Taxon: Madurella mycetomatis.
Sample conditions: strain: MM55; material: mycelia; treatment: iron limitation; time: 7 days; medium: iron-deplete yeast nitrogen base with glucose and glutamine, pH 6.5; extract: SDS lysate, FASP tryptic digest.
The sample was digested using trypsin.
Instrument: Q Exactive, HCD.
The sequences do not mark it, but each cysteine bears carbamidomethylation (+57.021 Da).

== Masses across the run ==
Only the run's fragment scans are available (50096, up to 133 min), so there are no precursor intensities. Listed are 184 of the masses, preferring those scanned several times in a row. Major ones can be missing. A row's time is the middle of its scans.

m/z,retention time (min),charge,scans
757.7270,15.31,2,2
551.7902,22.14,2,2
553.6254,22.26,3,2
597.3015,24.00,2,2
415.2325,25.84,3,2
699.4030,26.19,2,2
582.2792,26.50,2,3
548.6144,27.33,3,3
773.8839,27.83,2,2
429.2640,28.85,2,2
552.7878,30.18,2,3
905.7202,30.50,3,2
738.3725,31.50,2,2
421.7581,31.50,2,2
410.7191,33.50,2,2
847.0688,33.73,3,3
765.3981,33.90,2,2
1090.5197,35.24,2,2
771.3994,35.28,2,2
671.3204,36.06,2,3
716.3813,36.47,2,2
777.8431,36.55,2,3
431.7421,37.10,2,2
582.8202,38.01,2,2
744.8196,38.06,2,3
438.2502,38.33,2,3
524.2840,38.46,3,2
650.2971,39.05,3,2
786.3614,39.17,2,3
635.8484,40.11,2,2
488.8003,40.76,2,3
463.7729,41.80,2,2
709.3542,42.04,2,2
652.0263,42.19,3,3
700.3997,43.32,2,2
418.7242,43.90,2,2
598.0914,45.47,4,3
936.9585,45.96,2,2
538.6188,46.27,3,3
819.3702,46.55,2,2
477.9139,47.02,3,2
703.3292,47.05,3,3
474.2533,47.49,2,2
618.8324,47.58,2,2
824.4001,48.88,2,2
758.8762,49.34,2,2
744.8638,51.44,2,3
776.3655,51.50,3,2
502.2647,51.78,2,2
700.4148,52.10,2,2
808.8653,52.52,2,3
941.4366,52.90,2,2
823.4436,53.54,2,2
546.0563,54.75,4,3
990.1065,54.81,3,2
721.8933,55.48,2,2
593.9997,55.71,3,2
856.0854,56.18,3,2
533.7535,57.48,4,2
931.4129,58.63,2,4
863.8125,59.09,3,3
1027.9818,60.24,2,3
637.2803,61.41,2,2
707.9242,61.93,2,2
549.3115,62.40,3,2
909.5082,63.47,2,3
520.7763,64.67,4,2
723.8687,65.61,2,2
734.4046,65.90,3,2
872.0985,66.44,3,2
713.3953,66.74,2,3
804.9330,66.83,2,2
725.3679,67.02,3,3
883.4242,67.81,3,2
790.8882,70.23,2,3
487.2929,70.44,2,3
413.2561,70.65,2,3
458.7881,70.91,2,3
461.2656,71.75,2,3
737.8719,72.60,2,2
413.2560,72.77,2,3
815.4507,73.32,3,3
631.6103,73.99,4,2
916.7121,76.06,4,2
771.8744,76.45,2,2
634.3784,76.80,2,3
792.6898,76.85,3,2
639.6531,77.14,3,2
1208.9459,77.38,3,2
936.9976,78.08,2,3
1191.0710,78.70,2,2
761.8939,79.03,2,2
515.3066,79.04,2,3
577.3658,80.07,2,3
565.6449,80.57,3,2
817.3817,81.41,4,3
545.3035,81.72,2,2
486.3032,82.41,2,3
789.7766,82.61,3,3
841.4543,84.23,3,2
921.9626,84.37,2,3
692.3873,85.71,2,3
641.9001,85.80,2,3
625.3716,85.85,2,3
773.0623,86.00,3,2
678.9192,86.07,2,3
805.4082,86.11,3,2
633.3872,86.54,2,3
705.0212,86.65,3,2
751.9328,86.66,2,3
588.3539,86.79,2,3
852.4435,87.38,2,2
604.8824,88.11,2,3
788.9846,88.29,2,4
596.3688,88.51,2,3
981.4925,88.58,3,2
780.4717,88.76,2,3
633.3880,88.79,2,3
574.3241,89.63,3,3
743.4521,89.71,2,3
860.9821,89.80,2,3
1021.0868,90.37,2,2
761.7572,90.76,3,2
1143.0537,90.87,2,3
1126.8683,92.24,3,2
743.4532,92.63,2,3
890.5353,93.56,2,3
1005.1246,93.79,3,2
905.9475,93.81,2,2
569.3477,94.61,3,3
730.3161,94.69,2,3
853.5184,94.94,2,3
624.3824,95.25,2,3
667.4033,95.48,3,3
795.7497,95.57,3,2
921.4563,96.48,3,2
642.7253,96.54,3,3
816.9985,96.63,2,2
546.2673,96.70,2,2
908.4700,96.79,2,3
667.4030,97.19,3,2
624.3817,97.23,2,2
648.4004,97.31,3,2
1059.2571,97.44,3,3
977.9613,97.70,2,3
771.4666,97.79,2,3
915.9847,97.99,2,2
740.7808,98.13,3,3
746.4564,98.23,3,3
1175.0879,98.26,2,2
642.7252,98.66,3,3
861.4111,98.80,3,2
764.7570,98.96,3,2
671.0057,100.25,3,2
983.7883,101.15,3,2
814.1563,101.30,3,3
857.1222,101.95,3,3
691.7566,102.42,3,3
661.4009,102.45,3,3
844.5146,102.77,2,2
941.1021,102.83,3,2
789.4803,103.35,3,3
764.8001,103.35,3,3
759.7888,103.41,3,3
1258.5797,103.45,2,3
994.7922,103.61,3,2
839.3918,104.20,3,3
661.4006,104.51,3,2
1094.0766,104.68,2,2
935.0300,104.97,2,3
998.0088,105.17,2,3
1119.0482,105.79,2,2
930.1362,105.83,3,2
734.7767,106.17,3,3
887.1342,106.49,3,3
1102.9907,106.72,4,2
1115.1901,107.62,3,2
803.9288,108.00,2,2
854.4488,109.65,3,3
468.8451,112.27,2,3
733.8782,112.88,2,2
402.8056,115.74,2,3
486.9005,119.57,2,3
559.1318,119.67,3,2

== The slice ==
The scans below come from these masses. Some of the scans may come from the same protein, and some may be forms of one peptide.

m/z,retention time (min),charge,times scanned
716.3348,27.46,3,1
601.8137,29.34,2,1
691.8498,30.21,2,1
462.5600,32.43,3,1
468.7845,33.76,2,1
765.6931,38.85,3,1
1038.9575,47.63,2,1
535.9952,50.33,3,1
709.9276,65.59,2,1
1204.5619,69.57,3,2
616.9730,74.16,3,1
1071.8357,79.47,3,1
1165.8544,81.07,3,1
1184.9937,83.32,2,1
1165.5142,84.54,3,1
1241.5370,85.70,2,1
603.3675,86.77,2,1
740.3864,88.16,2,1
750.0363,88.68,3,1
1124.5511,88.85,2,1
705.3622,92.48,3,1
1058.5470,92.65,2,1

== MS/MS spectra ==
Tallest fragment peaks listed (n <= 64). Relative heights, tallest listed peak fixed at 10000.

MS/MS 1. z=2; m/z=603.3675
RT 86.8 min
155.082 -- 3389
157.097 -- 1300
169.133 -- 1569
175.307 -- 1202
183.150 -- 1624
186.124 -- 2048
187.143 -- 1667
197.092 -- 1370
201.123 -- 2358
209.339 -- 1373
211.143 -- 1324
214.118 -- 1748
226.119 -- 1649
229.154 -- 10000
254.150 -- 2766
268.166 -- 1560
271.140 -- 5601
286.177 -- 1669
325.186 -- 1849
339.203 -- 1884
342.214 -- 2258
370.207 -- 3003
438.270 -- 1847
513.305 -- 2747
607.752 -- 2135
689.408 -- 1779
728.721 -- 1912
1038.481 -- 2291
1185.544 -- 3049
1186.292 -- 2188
Top candidate: GVNVLLGPVAGPL (90%)
Peaks accounted for: y2 (229.154) | b3 (271.140) | b4 (370.207) | internal GPV (254.150) | a4 (342.214) | y4-H2O (339.203) | internal GPVA (325.186) | y3 (286.177) | internal AGP (226.119) | y3-H2O (268.166) | y2-H2O (211.143) | b2 (157.097)

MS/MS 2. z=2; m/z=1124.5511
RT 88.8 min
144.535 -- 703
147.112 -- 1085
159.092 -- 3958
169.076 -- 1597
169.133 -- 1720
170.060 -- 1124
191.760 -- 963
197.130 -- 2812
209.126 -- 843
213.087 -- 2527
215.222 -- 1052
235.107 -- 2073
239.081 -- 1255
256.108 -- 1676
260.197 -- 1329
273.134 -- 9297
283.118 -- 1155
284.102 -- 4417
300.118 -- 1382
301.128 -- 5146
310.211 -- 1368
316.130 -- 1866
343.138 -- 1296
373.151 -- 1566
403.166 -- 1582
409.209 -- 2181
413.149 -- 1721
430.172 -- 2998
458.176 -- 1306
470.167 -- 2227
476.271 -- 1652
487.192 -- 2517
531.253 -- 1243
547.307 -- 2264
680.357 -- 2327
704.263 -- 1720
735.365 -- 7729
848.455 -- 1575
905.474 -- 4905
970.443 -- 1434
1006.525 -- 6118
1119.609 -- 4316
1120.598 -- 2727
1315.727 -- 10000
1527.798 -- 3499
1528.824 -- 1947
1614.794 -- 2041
Top candidate: NWEGFSPDPVLTGIGMAESIK (99%)
Peaks accounted for: y13 (1315.727) | a2 (273.134) | y7 (735.365) | y10 (1006.525) | b2 (301.128) | y9 (905.474) | b2-NH3 (284.102) | y11 (1119.609) | imm(W) (159.092) | y15 (1527.798) | b3 (430.172) | internal PV (197.130) | internal PD (213.087) | b4 (487.192) | y5 (547.307) | b4-NH3 (470.167) | internal PDPV (409.209) | internal FS (235.107) | internal WE (316.130) | b3-NH3 (413.149) | internal PV-CO (169.133) | b6-NH3 (704.263) | y4 (476.271) | y8 (848.455) | internal WEG (373.151) | internal SPD (300.118) | internal PVL (310.211) | y2 (260.197) | b2-H2O (283.118) | y1 (147.112)

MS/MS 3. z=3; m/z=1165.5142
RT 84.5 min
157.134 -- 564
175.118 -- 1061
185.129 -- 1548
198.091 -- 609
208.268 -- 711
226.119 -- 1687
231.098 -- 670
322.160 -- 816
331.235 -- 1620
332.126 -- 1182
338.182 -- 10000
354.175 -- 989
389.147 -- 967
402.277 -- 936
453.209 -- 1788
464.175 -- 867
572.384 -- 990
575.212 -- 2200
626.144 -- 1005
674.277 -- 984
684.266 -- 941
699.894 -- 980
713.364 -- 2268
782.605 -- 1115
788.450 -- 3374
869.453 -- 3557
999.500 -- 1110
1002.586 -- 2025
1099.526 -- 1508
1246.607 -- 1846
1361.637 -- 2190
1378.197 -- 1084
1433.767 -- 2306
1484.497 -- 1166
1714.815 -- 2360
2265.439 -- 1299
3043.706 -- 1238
Top candidate: EGYGADVLYEPNN(+0.98)GNDAPQQDFTEGVFIDYR (65%); alternatively EGYGADVLYEPNNGN(+0.98)DAPQQDFTEGVFIDYR (10%); alternatively EGYGADVLYEPN(+0.98)NGNDAPQQDFTEGVFIDYR (10%)
Peaks accounted for (top candidate): y2 (338.182) | y7 (869.453) | y14 (1714.815) | y5 (713.364) | b6-H2O (575.212) | y11 (1361.637) | y10 (1246.607) | y3 (453.209) | internal PQ (226.119) | y9 (1099.526) | b3-H2O (332.126) | y1 (175.118) | internal PQQ (354.175) | b7-H2O (674.277) | b4-H2O (389.147) | internal TE (231.098)

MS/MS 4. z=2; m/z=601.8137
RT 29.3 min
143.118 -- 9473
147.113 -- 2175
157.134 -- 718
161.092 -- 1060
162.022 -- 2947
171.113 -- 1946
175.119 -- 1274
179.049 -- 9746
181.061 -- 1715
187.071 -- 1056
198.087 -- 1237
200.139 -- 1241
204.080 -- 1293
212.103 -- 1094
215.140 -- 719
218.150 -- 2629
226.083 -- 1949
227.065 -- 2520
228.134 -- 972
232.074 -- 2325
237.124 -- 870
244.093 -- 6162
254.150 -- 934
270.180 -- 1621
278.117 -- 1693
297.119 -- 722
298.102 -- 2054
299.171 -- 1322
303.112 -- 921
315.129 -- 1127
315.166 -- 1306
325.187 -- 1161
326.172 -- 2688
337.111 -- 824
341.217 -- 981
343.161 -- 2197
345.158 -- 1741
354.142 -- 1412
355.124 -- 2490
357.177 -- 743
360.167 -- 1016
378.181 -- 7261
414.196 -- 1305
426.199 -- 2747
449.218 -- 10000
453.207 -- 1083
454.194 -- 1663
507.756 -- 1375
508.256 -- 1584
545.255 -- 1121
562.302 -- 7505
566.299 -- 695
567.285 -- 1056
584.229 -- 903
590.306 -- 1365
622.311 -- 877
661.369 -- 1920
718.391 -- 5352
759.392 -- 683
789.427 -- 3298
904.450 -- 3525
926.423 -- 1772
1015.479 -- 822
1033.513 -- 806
Top candidate: GIQDAGVIACAK (99%)
Peaks accounted for: y4 (449.218) | a2 (143.118) | y5 (562.302) | y3 (378.181) | internal QD (244.093) | y7 (718.391) | y9 (904.450) | y8 (789.427) | y2 (218.150) | internal AC (232.074) | internal DAGV (343.161) | y1 (147.113) | b2 (171.113) | y6 (661.369) | internal IAC (345.158) | internal GVI (270.180) | y10-H2O^2+ isotope (508.256) | y10-H2O^2+ (507.756) | b3 (299.171) | b4 (414.196) | internal AC-CO (204.080) | y2-H2O (200.139) | internal QDA (315.129) | internal DA (187.071) | y3-H2O (360.167) | internal AGVI (341.217) | internal AGV (228.134) | internal ACA (303.112) | y10-NH3 (1015.479) | internal IQD (357.177)

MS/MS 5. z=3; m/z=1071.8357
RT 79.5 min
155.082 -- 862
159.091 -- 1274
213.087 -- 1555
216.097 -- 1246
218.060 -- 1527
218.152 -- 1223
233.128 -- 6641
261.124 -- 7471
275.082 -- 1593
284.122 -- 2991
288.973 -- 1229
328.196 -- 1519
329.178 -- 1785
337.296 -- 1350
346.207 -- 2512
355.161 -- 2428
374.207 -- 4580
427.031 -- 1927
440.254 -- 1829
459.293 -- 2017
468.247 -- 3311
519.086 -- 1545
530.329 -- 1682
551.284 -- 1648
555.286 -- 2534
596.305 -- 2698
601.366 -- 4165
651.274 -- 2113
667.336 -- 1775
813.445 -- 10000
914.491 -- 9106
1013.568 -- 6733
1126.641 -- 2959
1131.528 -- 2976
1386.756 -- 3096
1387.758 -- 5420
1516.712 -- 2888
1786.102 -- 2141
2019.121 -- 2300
Top candidate: GCNEGTLAMGWGSGTANYPYLVTPDAALQAK (90%)
Peaks accounted for: y8 (813.445) | y9 (914.491) | internal YP (261.124) | y10 (1013.568) | internal YP-CO (233.128) | internal PYL (374.207) | y6 (601.366) | internal PDAAL (468.247) | y13 (1386.756) | internal PDA (284.122) | y11 (1126.641) | internal PDAALQ (596.305) | y3 (346.207) | internal PDAA (355.161) | y4 (459.293) | y3-NH3 (329.178) | y5 (530.329) | internal CN (275.082) | internal PD (213.087) | b2 (218.060) | y3-H2O (328.196) | imm(W) (159.091) | y2 (218.152)

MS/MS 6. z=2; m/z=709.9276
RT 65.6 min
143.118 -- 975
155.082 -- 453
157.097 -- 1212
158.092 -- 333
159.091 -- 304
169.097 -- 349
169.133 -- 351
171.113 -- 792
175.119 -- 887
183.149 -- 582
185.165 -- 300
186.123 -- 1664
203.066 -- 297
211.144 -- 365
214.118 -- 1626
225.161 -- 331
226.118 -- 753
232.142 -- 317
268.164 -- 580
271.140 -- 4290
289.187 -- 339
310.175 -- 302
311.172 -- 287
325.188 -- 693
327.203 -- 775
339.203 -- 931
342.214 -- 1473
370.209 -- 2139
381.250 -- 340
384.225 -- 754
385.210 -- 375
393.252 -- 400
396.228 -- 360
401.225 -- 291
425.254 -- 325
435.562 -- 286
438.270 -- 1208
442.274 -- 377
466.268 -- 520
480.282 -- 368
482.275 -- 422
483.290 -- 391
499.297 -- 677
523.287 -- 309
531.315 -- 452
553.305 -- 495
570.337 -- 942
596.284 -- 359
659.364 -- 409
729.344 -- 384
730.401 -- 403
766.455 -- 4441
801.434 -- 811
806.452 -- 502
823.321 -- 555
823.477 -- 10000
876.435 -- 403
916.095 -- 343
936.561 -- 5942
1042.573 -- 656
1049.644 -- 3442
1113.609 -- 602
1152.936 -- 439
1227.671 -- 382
Against scan 1, this peptide measures about 213.12 Da heavier. Recurring here: that scan's b2, b3 and b4. Shifted by that mass: that scan's y2 to 442.274 (y4 here), y3 to 499.297 (y5 here).
Top candidate: GVNVLLGPVAGPLGR (99%)
Peaks accounted for: y9 (823.477) | y10 (936.561) | y8 (766.455) | b3 (271.140) | y11 (1049.644) | b4 (370.209) | internal VN-CO (186.123) | internal VN (214.118) | a4 (342.214) | b2 (157.097) | internal LG-CO (143.118) | y6 (570.337) | internal AGPL (339.203) | y1 (175.119) | internal LG (171.113) | internal NVL (327.203) | internal AGP (226.118) | internal GPVA (325.188) | y5 (499.297) | internal PL-CO (183.149) | internal LGP (268.164) | b5-NH3 (466.268) | y9-NH3 (806.452) | y6-NH3 (553.305) | internal GP (155.082) | y5-NH3 (482.275) | b5 (483.290) | y4 (442.274) | internal PL (211.144) | internal LLGP (381.250) | y1-NH3 (158.092) | y4-NH3 (425.254) | y2 (232.142)

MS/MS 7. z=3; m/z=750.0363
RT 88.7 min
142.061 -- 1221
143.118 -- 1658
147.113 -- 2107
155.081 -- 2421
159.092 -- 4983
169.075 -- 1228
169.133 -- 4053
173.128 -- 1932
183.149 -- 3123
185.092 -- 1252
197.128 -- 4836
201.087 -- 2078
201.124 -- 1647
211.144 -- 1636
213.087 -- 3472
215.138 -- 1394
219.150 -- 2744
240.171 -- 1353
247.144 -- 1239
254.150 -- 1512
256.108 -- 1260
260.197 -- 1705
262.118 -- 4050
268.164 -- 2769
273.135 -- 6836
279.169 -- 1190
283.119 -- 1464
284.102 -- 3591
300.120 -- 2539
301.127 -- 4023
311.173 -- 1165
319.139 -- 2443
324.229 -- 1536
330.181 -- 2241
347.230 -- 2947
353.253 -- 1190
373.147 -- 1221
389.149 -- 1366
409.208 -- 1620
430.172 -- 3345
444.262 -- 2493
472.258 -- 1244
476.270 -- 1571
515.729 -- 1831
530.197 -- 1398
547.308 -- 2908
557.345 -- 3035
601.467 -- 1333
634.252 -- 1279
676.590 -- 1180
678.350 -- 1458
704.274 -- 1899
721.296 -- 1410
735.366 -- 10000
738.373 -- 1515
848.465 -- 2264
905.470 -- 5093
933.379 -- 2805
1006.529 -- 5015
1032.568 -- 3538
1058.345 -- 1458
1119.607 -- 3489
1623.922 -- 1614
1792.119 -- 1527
The same neutral mass as scan 2, at another charge and at about the same time. The peaks in common include that scan's y2, y4, y5, y7, y8, y9, y10 and y11.
Top candidate: NWEGFSPDPVLTGIGMAESIK (99%)
Peaks accounted for: y7 (735.366) | a2 (273.135) | y9 (905.470) | y10 (1006.529) | imm(W) (159.092) | internal PV (197.128) | internal PV-CO (169.133) | b2 (301.127) | b2-NH3 (284.102) | y11 (1119.607) | internal PD (213.087) | b3 (430.172) | y3 (347.230) | y5 (547.308) | b8 (933.379) | internal SPD (300.120) | y8 (848.465) | y1 (147.113) | internal AE (201.087) | internal SI-CO (173.128) | b6-NH3 (704.274) | y2 (260.197) | internal SI (201.124) | internal PDPV (409.208) | y4 (476.270) | b2-H2O (283.119) | y6 (678.350) | b6 (721.296) | internal LT (215.138) | internal GMAE (389.149) | b5 (634.252) | internal SP (185.092) | internal WEG (373.147)

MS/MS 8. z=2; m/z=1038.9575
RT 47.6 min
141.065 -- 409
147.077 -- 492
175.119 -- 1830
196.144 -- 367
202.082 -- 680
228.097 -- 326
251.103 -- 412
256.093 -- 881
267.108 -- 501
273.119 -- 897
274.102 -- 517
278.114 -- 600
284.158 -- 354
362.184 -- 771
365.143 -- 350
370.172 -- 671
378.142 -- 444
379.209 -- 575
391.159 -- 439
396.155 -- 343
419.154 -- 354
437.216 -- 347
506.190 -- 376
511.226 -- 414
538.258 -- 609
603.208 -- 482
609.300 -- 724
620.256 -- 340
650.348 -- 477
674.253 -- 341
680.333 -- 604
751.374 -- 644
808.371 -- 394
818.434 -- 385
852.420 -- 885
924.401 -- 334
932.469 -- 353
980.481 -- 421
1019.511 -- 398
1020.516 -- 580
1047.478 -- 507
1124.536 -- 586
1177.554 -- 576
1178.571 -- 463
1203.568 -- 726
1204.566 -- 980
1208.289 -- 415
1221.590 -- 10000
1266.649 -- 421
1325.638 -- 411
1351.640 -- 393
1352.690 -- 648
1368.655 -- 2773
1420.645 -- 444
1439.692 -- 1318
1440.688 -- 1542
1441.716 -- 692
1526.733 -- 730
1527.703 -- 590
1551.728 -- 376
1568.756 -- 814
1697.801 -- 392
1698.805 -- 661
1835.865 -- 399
Top candidate: GTDYNSAFPSGQTAAATFDR (90%)
Peaks accounted for: y12 (1221.590) | y13 (1368.655) | y1 (175.119) | y14 isotope (1440.688) | y14 (1439.692) | y12-NH3 (1204.566) | y2-NH3 (273.119) | y8 (852.420) | b3-H2O (256.093) | y15 (1526.733) | y12-H2O (1203.568) | y5 (609.300) | internal NS (202.082) | internal PSGQ (370.172) | y7 (751.374) | y4 (538.258) | y6 (680.333) | internal YN (278.114) | y11 (1124.536) | b3 (274.102) | y9 (980.481) | b2-H2O (141.065) | y13-NH3 (1351.640) | b4-H2O (419.154) | internal YNS (365.143) | y3 (437.216)

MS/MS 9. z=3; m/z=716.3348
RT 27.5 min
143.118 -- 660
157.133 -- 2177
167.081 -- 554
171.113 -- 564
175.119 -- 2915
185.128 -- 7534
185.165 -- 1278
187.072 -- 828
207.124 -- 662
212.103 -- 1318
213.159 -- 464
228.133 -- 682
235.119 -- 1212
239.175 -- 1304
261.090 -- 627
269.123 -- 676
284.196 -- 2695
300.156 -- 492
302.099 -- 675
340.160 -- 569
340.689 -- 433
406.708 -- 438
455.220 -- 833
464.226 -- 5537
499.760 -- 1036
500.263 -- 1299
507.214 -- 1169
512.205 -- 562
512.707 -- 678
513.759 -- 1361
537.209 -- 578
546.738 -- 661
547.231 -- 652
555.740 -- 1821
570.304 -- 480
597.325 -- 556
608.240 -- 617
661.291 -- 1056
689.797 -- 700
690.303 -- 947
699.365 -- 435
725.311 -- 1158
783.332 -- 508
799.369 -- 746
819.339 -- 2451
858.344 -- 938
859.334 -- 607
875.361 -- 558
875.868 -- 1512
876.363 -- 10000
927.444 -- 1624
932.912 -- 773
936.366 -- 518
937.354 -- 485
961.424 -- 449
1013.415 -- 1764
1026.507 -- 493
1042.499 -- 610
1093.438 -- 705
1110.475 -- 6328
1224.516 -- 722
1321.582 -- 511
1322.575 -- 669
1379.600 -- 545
Top candidate: LAVIGEDAGPNPHGPNACSDR (99%)
Peaks accounted for: y8 (876.363) | b2 (185.128) | y10 (1110.475) | y1 (175.119) | b3 (284.196) | y7 (819.339) | a2 (157.133) | y10^2+ (555.740) | y9 (1013.415) | y17^2+ (875.868) | internal PN (212.103) | internal VI-CO (185.165) | internal PH (235.119) | y9^2+ (507.214) | y14^2+ (725.311) | y12^2+ (661.291) | y13^2+ isotope (690.303) | y8-H2O (858.344) | internal GE (187.072) | y11 (1224.516) | y10-NH3 (1093.438) | y13^2+ (689.797) | internal GPN (269.123) | internal GED (302.099) | y12 isotope (1322.575) | internal PH-CO (207.124) | y10-H2O^2+ (546.738) | internal AV-CO (143.118) | y10-NH3^2+ (547.231) | y5 (608.240) | y8-NH3 (859.334) | y4 (537.209) | internal AGPN (340.160) | internal AV (171.113) | y12 (1321.582) | internal IGE (300.156) | internal VI (213.159)

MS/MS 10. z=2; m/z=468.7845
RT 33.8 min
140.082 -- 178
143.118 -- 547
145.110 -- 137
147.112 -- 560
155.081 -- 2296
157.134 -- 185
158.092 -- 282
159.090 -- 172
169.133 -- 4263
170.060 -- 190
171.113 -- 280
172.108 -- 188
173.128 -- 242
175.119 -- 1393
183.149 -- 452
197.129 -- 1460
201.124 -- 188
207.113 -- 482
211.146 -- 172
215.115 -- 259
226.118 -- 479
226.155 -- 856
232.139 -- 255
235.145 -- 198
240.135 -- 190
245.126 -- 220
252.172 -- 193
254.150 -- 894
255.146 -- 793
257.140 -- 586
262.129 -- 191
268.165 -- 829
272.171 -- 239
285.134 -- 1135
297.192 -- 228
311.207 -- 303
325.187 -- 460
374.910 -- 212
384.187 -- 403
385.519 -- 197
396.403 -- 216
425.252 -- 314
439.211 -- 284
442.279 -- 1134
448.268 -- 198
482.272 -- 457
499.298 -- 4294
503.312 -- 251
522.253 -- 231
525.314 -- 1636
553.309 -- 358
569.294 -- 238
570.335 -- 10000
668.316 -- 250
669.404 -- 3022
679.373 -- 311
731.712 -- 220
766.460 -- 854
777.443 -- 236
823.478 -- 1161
Relative to scan 6, the neutral mass is about 482.29 Da lighter. Recurring here: that scan's y1, y2, y4, y5, y6, y8 and y9.
Top candidate: LGPVAGPLGR (99%)
Peaks accounted for: y6 (570.335) | y5 (499.298) | internal PV-CO (169.133) | y7 (669.404) | internal GP (155.081) | internal PV (197.129) | y1 (175.119) | y9 (823.478) | y4 (442.279) | internal GPV (254.150) | y8 (766.460) | b3 (268.165) | a2 (143.118) | internal AGP (226.118) | internal GPVA (325.187) | y5-NH3 (482.272) | internal PL-CO (183.149) | y6-NH3 (553.309) | y4-NH3 (425.252) | y1-NH3 (158.092) | b2 (171.113) | y2-NH3 (215.115) | y2 (232.139) | internal PL (211.146)

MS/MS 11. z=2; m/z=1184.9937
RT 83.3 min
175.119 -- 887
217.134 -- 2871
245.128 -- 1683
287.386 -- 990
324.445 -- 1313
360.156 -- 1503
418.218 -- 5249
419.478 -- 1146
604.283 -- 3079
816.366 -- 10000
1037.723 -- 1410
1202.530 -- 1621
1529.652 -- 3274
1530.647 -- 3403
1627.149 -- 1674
Top candidate: ETSDPFYPSPWMDPDADGWR (90%)
Peaks accounted for: y7 (816.366) | y3 (418.218) | y13 isotope (1530.647) | y13 (1529.652) | y5 (604.283) | internal PF-CO (217.134) | internal PF (245.128) | internal DPF (360.156) | y1 (175.119)

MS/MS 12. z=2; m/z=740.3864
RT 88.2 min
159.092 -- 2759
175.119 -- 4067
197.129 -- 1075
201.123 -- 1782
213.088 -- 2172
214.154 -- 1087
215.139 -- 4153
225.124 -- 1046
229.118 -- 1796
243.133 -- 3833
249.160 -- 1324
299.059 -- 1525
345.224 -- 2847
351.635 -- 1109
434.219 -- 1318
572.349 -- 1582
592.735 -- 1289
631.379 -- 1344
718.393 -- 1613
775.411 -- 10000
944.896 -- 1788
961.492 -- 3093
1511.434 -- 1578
Top candidate: ELYLWPFADAVR (90%)
Peaks accounted for: y7 (775.411) | a2 (215.139) | y1 (175.119) | b2 (243.133) | y8 (961.492) | y3 (345.224) | imm(W) (159.092) | b2-H2O (225.124)

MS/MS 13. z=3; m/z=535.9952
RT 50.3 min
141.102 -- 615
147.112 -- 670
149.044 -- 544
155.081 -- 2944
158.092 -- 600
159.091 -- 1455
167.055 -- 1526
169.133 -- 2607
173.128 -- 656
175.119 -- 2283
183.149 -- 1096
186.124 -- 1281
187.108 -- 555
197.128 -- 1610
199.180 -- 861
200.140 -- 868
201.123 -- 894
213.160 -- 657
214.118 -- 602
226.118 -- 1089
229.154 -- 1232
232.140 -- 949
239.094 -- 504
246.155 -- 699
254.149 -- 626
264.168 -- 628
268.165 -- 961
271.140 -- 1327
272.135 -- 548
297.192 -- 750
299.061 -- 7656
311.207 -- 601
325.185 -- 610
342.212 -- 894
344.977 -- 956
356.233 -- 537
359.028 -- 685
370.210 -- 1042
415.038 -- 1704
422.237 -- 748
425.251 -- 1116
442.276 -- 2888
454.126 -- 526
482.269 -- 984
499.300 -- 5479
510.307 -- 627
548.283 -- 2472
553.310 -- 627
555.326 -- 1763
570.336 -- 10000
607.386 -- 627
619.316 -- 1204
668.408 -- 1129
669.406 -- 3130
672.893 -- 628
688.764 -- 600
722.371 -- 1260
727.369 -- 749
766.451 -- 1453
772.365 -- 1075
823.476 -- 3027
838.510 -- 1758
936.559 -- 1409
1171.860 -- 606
Top candidate: GKGVNVLLGPVAGPLGR picked at isotope +2 (99%)
Peaks accounted for: y6 (570.336) | y5 (499.300) | y7 (669.406) | y9 (823.476) | internal GP (155.081) | y4 (442.276) | internal PV-CO (169.133) | y1 (175.119) | b6 (555.326) | b9 (838.510) | internal PV (197.128) | y8 (766.451) | y10 (936.559) | internal GVN (271.140) | b2 (186.124) | b7 (668.408) | y4-NH3 (425.251) | b3-NH3 (226.118) | internal GVNV (370.210) | y5-NH3 (482.269) | internal LGP (268.165) | y2 (232.140) | b4 (342.212) | internal PVAGP (422.237) | internal VL (213.160) | y14-NH3^2+ (672.893) | y6-NH3 (553.310) | internal GPV (254.149) | b4-NH3 (325.185) | internal VN (214.118) | y1-NH3 (158.092)

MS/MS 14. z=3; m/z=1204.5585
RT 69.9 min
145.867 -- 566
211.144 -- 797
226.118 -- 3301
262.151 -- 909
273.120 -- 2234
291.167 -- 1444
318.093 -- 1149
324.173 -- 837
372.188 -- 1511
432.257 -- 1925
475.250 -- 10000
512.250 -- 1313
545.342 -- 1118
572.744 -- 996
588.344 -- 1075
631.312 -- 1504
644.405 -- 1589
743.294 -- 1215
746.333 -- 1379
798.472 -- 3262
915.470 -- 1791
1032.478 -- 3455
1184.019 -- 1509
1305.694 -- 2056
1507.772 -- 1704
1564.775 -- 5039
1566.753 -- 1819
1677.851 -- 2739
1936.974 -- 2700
Top candidate: EASDDPQYGQ(+0.98)TAEEFLPPHALDDSAQPLLPSSGK (30%); alternatively EASDDPQ(+0.98)YGQTAEEFLPPHALDDSAQPLLPSSGK (20%); alternatively EASDDPQYGQTAEEFLPPHALDDSAQPLLPSSGK picked at isotope +1 (5%); alternatively none of these (45%)
Either deamidation, or the instrument picked a heavier isotope.
Peaks accounted for (top candidate): y5 (475.250) | y8 (798.472) | y18^2+ (915.470) | y3 (291.167) | b7 (743.294) | internal SDD (318.093) | y6 (588.344)

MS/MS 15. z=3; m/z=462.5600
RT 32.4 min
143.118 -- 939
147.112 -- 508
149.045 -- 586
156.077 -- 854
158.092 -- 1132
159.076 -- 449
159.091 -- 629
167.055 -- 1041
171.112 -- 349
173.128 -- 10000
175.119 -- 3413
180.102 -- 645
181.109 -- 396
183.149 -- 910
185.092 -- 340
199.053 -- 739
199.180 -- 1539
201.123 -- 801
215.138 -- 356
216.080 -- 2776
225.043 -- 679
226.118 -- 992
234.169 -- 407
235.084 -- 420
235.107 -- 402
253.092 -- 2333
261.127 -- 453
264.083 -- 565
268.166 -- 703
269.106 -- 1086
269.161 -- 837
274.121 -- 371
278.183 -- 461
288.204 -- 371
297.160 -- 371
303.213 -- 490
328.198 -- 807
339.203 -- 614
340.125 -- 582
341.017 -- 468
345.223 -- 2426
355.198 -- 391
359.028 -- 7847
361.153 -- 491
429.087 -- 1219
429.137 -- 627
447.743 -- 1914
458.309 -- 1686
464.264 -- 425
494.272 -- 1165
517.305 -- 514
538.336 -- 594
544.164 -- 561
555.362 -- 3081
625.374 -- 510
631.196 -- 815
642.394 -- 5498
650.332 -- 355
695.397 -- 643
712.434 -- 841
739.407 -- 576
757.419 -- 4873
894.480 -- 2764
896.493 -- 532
Top candidate: SLCMHDSPLGIR (99%)
Peaks accounted for: a2 (173.128) | y6 (642.394) | y7 (757.419) | y1 (175.119) | y5 (555.362) | y8 (894.480) | y3 (345.223) | internal HD (253.092) | y8^2+ (447.743) | y4 (458.309) | y1-NH3 (158.092) | internal MH (269.106) | internal LG-CO (143.118) | y3-NH3 (328.198) | b2 (201.123) | internal PLG (268.166) | internal CMH (429.137) | y5-NH3 (538.336) | internal HDS (340.125) | y7-H2O (739.407) | internal CMHD (544.164) | b3 (361.153) | y5^2+ (278.183) | internal SPLG (355.198) | internal LC (274.121) | y2 (288.204) | internal LG (171.112) | internal SP (185.092)

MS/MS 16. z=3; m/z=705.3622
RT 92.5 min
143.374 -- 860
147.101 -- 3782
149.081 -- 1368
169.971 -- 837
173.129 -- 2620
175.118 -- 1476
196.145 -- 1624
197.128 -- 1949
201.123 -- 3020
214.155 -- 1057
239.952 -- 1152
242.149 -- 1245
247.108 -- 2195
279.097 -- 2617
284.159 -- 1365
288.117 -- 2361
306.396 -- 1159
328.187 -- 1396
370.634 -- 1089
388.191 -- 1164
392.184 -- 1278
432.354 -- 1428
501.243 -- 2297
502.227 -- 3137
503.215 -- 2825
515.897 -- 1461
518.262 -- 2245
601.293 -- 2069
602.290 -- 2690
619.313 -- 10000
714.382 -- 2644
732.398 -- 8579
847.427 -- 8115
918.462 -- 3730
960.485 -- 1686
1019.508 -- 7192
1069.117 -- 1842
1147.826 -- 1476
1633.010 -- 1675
Top candidate: QLYDVLYTVTADITNTGAR (90%)
Peaks accounted for: b5 (619.313) | b6 (732.398) | y8 (847.427) | y10 (1019.508) | y9 (918.462) | b4-H2O (502.227) | internal TV (201.123) | b4-NH3 (503.215) | b5-NH3 (602.290) | b6-H2O (714.382) | internal TV-CO (173.129) | internal YD (279.097) | internal TAD (288.117) | y5-NH3 (501.243) | y5 (518.262) | b5-H2O (601.293) | y1 (175.118) | internal DVL (328.187) | internal LYD (392.184) | b2 (242.149) | b3-NH3 (388.191) | a2 (214.155)

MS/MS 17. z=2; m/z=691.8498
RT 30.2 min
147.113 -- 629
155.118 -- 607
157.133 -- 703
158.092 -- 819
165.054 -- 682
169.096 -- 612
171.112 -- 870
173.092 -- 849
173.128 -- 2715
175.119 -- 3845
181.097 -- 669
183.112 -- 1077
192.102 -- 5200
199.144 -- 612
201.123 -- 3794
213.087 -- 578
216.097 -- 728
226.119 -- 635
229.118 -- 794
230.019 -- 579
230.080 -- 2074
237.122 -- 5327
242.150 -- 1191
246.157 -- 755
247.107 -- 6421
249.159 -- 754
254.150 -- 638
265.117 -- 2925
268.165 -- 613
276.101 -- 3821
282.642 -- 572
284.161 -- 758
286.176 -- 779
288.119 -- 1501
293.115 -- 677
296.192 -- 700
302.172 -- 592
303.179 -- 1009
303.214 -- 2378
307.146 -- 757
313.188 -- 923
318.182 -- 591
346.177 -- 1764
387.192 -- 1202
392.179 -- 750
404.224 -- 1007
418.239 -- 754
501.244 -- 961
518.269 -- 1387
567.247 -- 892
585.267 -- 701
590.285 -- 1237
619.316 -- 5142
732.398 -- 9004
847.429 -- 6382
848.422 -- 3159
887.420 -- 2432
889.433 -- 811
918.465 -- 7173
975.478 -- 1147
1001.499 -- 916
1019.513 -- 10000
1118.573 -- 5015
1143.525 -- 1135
Against scan 16, this peptide measures about 731.38 Da lighter. Shared peaks include that scan's y1, y5, y8, y9 and y10.
Top candidate: YTVTADITNTGAR (99%)
Peaks accounted for: y10 (1019.513) | y7 (732.398) | y9 (918.465) | b2-H2O (247.107) | y8 (847.429) | a2 (237.122) | y6 (619.316) | y11 (1118.573) | y1 (175.119) | internal TV (201.123) | b2 (265.117) | internal TV-CO (173.128) | b3-H2O (346.177) | internal TAD (288.119) | y5 (518.269) | y4-NH3 (387.192) | internal TV-H2O (183.112) | y3 (303.179) | y4 (404.224) | y5-NH3 (501.244) | y10-H2O (1001.499) | internal TA (173.092) | y1-NH3 (158.092) | internal DI (229.118) | internal TVT-H2O (284.161) | y2 (246.157) | internal TN (216.097) | internal TVT (302.172)

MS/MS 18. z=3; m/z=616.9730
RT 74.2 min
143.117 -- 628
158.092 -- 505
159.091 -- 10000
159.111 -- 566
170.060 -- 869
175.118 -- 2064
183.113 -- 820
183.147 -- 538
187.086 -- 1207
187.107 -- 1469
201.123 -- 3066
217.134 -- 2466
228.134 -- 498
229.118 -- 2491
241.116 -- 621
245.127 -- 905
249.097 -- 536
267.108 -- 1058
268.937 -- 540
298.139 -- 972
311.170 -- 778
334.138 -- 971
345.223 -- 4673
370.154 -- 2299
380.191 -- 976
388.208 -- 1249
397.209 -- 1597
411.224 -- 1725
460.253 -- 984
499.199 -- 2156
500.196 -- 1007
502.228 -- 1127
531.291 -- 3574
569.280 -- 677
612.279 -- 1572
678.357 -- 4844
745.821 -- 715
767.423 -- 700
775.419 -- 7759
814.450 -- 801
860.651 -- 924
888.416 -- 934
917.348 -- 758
Against scan 12, the neutral mass is about 369.14 Da heavier. Shared peaks include that scan's y1, y3 and y7. Shifted by that mass: scan 12's b2 to 612.279 (b5 here).
Top candidate: TMHELYLWPFADAVR (99%)
Peaks accounted for: imm(W) (159.091) | y7 (775.419) | y6 (678.357) | y3 (345.223) | y5 (531.291) | internal PF-CO (217.134) | b3 (370.154) | b4 (499.199) | y1 (175.118) | b5 (612.279) | y7^2+ (388.208) | internal PFADA (502.228) | internal HE (267.108) | y4 (460.253) | internal HEL (380.191) | internal FAD (334.138) | b7 (888.416) | internal PF (245.127) | internal HE-H2O (249.097) | y1-NH3 (158.092)

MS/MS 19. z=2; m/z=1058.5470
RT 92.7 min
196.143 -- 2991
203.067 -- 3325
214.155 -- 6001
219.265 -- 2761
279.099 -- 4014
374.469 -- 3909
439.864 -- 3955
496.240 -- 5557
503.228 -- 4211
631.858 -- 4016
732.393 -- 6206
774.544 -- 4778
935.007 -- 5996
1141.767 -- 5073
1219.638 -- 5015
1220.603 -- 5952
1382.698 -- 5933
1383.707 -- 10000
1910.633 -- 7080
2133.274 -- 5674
Top candidate: QLYDVLYTVTADITNTGAR picked at isotope +2 (60%); alternatively none of these (40%)
Peaks accounted for: b12 isotope (1383.707) | b6 (732.393) | a2 (214.155) | b12 (1382.698) | y12 (1219.638)

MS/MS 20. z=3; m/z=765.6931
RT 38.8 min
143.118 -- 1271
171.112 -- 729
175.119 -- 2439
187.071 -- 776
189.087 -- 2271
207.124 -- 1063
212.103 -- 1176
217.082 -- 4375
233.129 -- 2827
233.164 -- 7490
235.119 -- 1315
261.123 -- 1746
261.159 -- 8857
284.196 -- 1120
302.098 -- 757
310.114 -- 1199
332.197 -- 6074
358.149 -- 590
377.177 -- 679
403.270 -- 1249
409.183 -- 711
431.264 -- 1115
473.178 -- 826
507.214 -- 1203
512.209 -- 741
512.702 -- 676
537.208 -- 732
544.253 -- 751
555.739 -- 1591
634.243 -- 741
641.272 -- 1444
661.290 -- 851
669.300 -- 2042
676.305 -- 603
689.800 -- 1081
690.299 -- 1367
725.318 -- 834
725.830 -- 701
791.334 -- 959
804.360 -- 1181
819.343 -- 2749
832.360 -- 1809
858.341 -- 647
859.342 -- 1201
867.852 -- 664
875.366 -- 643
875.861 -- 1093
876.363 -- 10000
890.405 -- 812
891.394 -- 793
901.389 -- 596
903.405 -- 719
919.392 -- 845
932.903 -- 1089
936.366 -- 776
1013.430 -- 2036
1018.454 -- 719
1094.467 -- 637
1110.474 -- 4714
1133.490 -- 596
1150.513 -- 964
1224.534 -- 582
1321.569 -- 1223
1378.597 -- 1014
Top candidate: FLAVIGEDAGPNPHGPNACSDR picked at isotope +1 (99%)
Peaks accounted for: y8 (876.363) | b2 (261.159) | a2 (233.164) | b3 (332.197) | y10 (1110.474) | y7 (819.343) | y1 (175.119) | y9 (1013.430) | y10^2+ (555.739) | y13^2+ isotope (690.299) | internal PH (235.119) | internal AV-CO (143.118) | a4 (403.270) | y12 (1321.569) | y9^2+ (507.214) | y8-NH3 (859.342) | internal PN (212.103) | internal LAV (284.196) | b4 (431.264) | y17^2+ (875.861) | y13^2+ (689.800) | internal PH-CO (207.124) | y13 (1378.597) | y12^2+ (661.290) | y14^2+ (725.318) | internal GE (187.071) | internal GED (302.098) | y4 (537.208) | internal AV (171.112) | y3 (377.177)

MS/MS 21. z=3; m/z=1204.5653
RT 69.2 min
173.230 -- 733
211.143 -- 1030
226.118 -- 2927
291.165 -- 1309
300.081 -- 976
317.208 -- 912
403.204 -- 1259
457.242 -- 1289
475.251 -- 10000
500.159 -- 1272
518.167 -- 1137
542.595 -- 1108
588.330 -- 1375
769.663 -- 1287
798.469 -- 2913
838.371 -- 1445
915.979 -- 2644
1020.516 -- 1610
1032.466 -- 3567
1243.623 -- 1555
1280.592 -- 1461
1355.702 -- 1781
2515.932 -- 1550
Top candidate: EASDDPQYGQTAEEFLPPHALDDSAQPLLPSSGK picked at isotope +1 (60%); alternatively none of these (40%)
Peaks accounted for: y5 (475.251) | internal PQ (226.118) | y8 (798.469) | y6 (588.330) | y3 (291.165) | y5-H2O (457.242) | b5-H2O (500.159) | internal PPHA (403.204) | b5 (518.167) | internal LP (211.143)

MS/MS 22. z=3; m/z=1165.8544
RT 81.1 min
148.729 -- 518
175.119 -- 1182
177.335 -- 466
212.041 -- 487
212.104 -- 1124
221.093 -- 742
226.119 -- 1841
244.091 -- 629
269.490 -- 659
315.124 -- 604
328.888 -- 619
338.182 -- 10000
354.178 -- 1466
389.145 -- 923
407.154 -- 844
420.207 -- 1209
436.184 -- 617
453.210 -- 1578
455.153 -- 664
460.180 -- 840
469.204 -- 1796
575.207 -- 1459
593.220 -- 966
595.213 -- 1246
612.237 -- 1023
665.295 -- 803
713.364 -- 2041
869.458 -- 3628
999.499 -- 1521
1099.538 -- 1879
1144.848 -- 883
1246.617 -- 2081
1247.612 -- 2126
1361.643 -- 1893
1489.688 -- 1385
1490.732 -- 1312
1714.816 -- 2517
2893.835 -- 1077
Top candidate: EGYGADVLYEPNNGNDAPQQDFTEGVFIDYR picked at isotope +2 (80%); alternatively EGYGADVLYEPNN(+0.98)GNDAPQQDFTEGVFIDYR picked at isotope +1 (5%); alternatively none of these (15%)
Either deamidation, or the instrument picked a heavier isotope.
Peaks accounted for (top candidate): y2 (338.182) | y7 (869.458) | y14 (1714.816) | y10 isotope (1247.612) | y10 (1246.617) | y5 (713.364) | y11 (1361.643) | y9 (1099.538) | internal PQ (226.119) | internal PQQD (469.204) | y3 (453.210) | internal PQQ (354.178) | b6-H2O (575.207) | y12 (1489.688) | y1 (175.119) | internal PN (212.104) | internal PNNGND (612.237) | b6 (593.220) | b4-H2O (389.145) | b4 (407.154) | b5-H2O (460.180) | internal GY (221.093) | internal QD (244.091) | y3-NH3 (436.184)

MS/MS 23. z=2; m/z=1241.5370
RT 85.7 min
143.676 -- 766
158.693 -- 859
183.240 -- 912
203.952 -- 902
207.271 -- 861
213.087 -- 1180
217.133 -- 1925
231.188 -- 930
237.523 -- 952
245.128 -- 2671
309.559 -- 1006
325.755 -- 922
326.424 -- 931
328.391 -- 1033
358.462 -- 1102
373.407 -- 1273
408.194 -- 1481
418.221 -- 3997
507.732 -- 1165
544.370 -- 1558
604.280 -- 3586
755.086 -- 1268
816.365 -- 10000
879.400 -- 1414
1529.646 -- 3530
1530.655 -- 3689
Relative to scan 11, this peptide measures about 113.09 Da heavier. The peaks in common include that scan's y3, y5, y7 and y13.
Top candidate: LETSDPFYPSPWMDPDADGWR (60%); alternatively none of these (40%)
Peaks accounted for: y7 (816.365) | y3 (418.221) | y13 isotope (1530.655) | y5 (604.280) | y13 (1529.646) | internal PF (245.128) | internal PF-CO (217.133) | internal PFY (408.194) | internal DP (213.087)

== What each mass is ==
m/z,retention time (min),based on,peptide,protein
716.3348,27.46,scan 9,LAVIGEDAGPNPHGPNACSDR,Beta-glucosidase cel3A (A0A175WCP3)
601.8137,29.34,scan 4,GIQDAGVIACAK,Beta-glucosidase cel3A (A0A175WCP3)
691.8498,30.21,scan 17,YTVTADITNTGAR,Beta-glucosidase cel3A (A0A175WCP3)
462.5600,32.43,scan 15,SLCMHDSPLGIR,Beta-glucosidase cel3A (A0A175WCP3)
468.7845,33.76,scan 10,LGPVAGPLGR,Beta-glucosidase cel3A (A0A175WCP3)
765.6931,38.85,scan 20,FLAVIGEDAGPNPHGPNACSDR picked at isotope +1,Beta-glucosidase cel3A (A0A175WCP3)
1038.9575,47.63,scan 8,GTDYNSAFPSGQTAAATFDR,Beta-glucosidase cel3A (A0A175WCP3)
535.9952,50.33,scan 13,GKGVNVLLGPVAGPLGR picked at isotope +2,Beta-glucosidase cel3A (A0A175WCP3)
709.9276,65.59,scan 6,GVNVLLGPVAGPLGR,Beta-glucosidase cel3A (A0A175WCP3)
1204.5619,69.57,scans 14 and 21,EASDDPQYGQTAEEFLPPHALDDSAQPLLPSSGK picked at isotope +1 (uncertain),"Beta-glucosidase cel3A (A0A175WCP3), if the peptide is right"
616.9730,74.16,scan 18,TMHELYLWPFADAVR,Beta-glucosidase cel3A (A0A175WCP3)
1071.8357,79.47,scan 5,GCNEGTLAMGWGSGTANYPYLVTPDAALQAK,Beta-glucosidase cel3A (A0A175WCP3)
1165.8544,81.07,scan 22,EGYGADVLYEPNNGNDAPQQDFTEGVFIDYR picked at isotope +2 (uncertain),Beta-glucosidase cel3A (A0A175WCP3)
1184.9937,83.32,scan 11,ETSDPFYPSPWMDPDADGWR,Beta-glucosidase cel3A (A0A175WCP3)
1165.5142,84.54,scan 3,EGYGADVLYEPNN(+0.98)GNDAPQQDFTEGVFIDYR (uncertain),Beta-glucosidase cel3A (A0A175WCP3)
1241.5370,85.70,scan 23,LETSDPFYPSPWMDPDADGWR (uncertain),"Beta-glucosidase cel3A (A0A175WCP3), if the peptide is right"
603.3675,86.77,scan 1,GVNVLLGPVAGPL,Beta-glucosidase cel3A (A0A175WCP3)
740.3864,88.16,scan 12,ELYLWPFADAVR,Beta-glucosidase cel3A (A0A175WCP3)
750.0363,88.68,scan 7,NWEGFSPDPVLTGIGMAESIK,Beta-glucosidase cel3A (A0A175WCP3)
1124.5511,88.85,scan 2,NWEGFSPDPVLTGIGMAESIK,Beta-glucosidase cel3A (A0A175WCP3)
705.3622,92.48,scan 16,QLYDVLYTVTADITNTGAR,Beta-glucosidase cel3A (A0A175WCP3)
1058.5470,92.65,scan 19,QLYDVLYTVTADITNTGAR picked at isotope +2 (uncertain),"Beta-glucosidase cel3A (A0A175WCP3), if the peptide is right"

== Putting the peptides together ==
- Scans 1, 2, 3, 4, 5, 6, 7, 8, 9, 10, 11, 12, 13, 15, 16, 17, 18, 20 and 22: 17 peptides of Beta-glucosidase cel3A (MMYC01_203189, A0A175WCP3). These scans cover residues 33-52, 98-129, 145-161, 168-200, 235-249, 426-478, 615-645 and 771-789 of its 871 residues. Scans 14, 19, 21 and 23 may belong here too.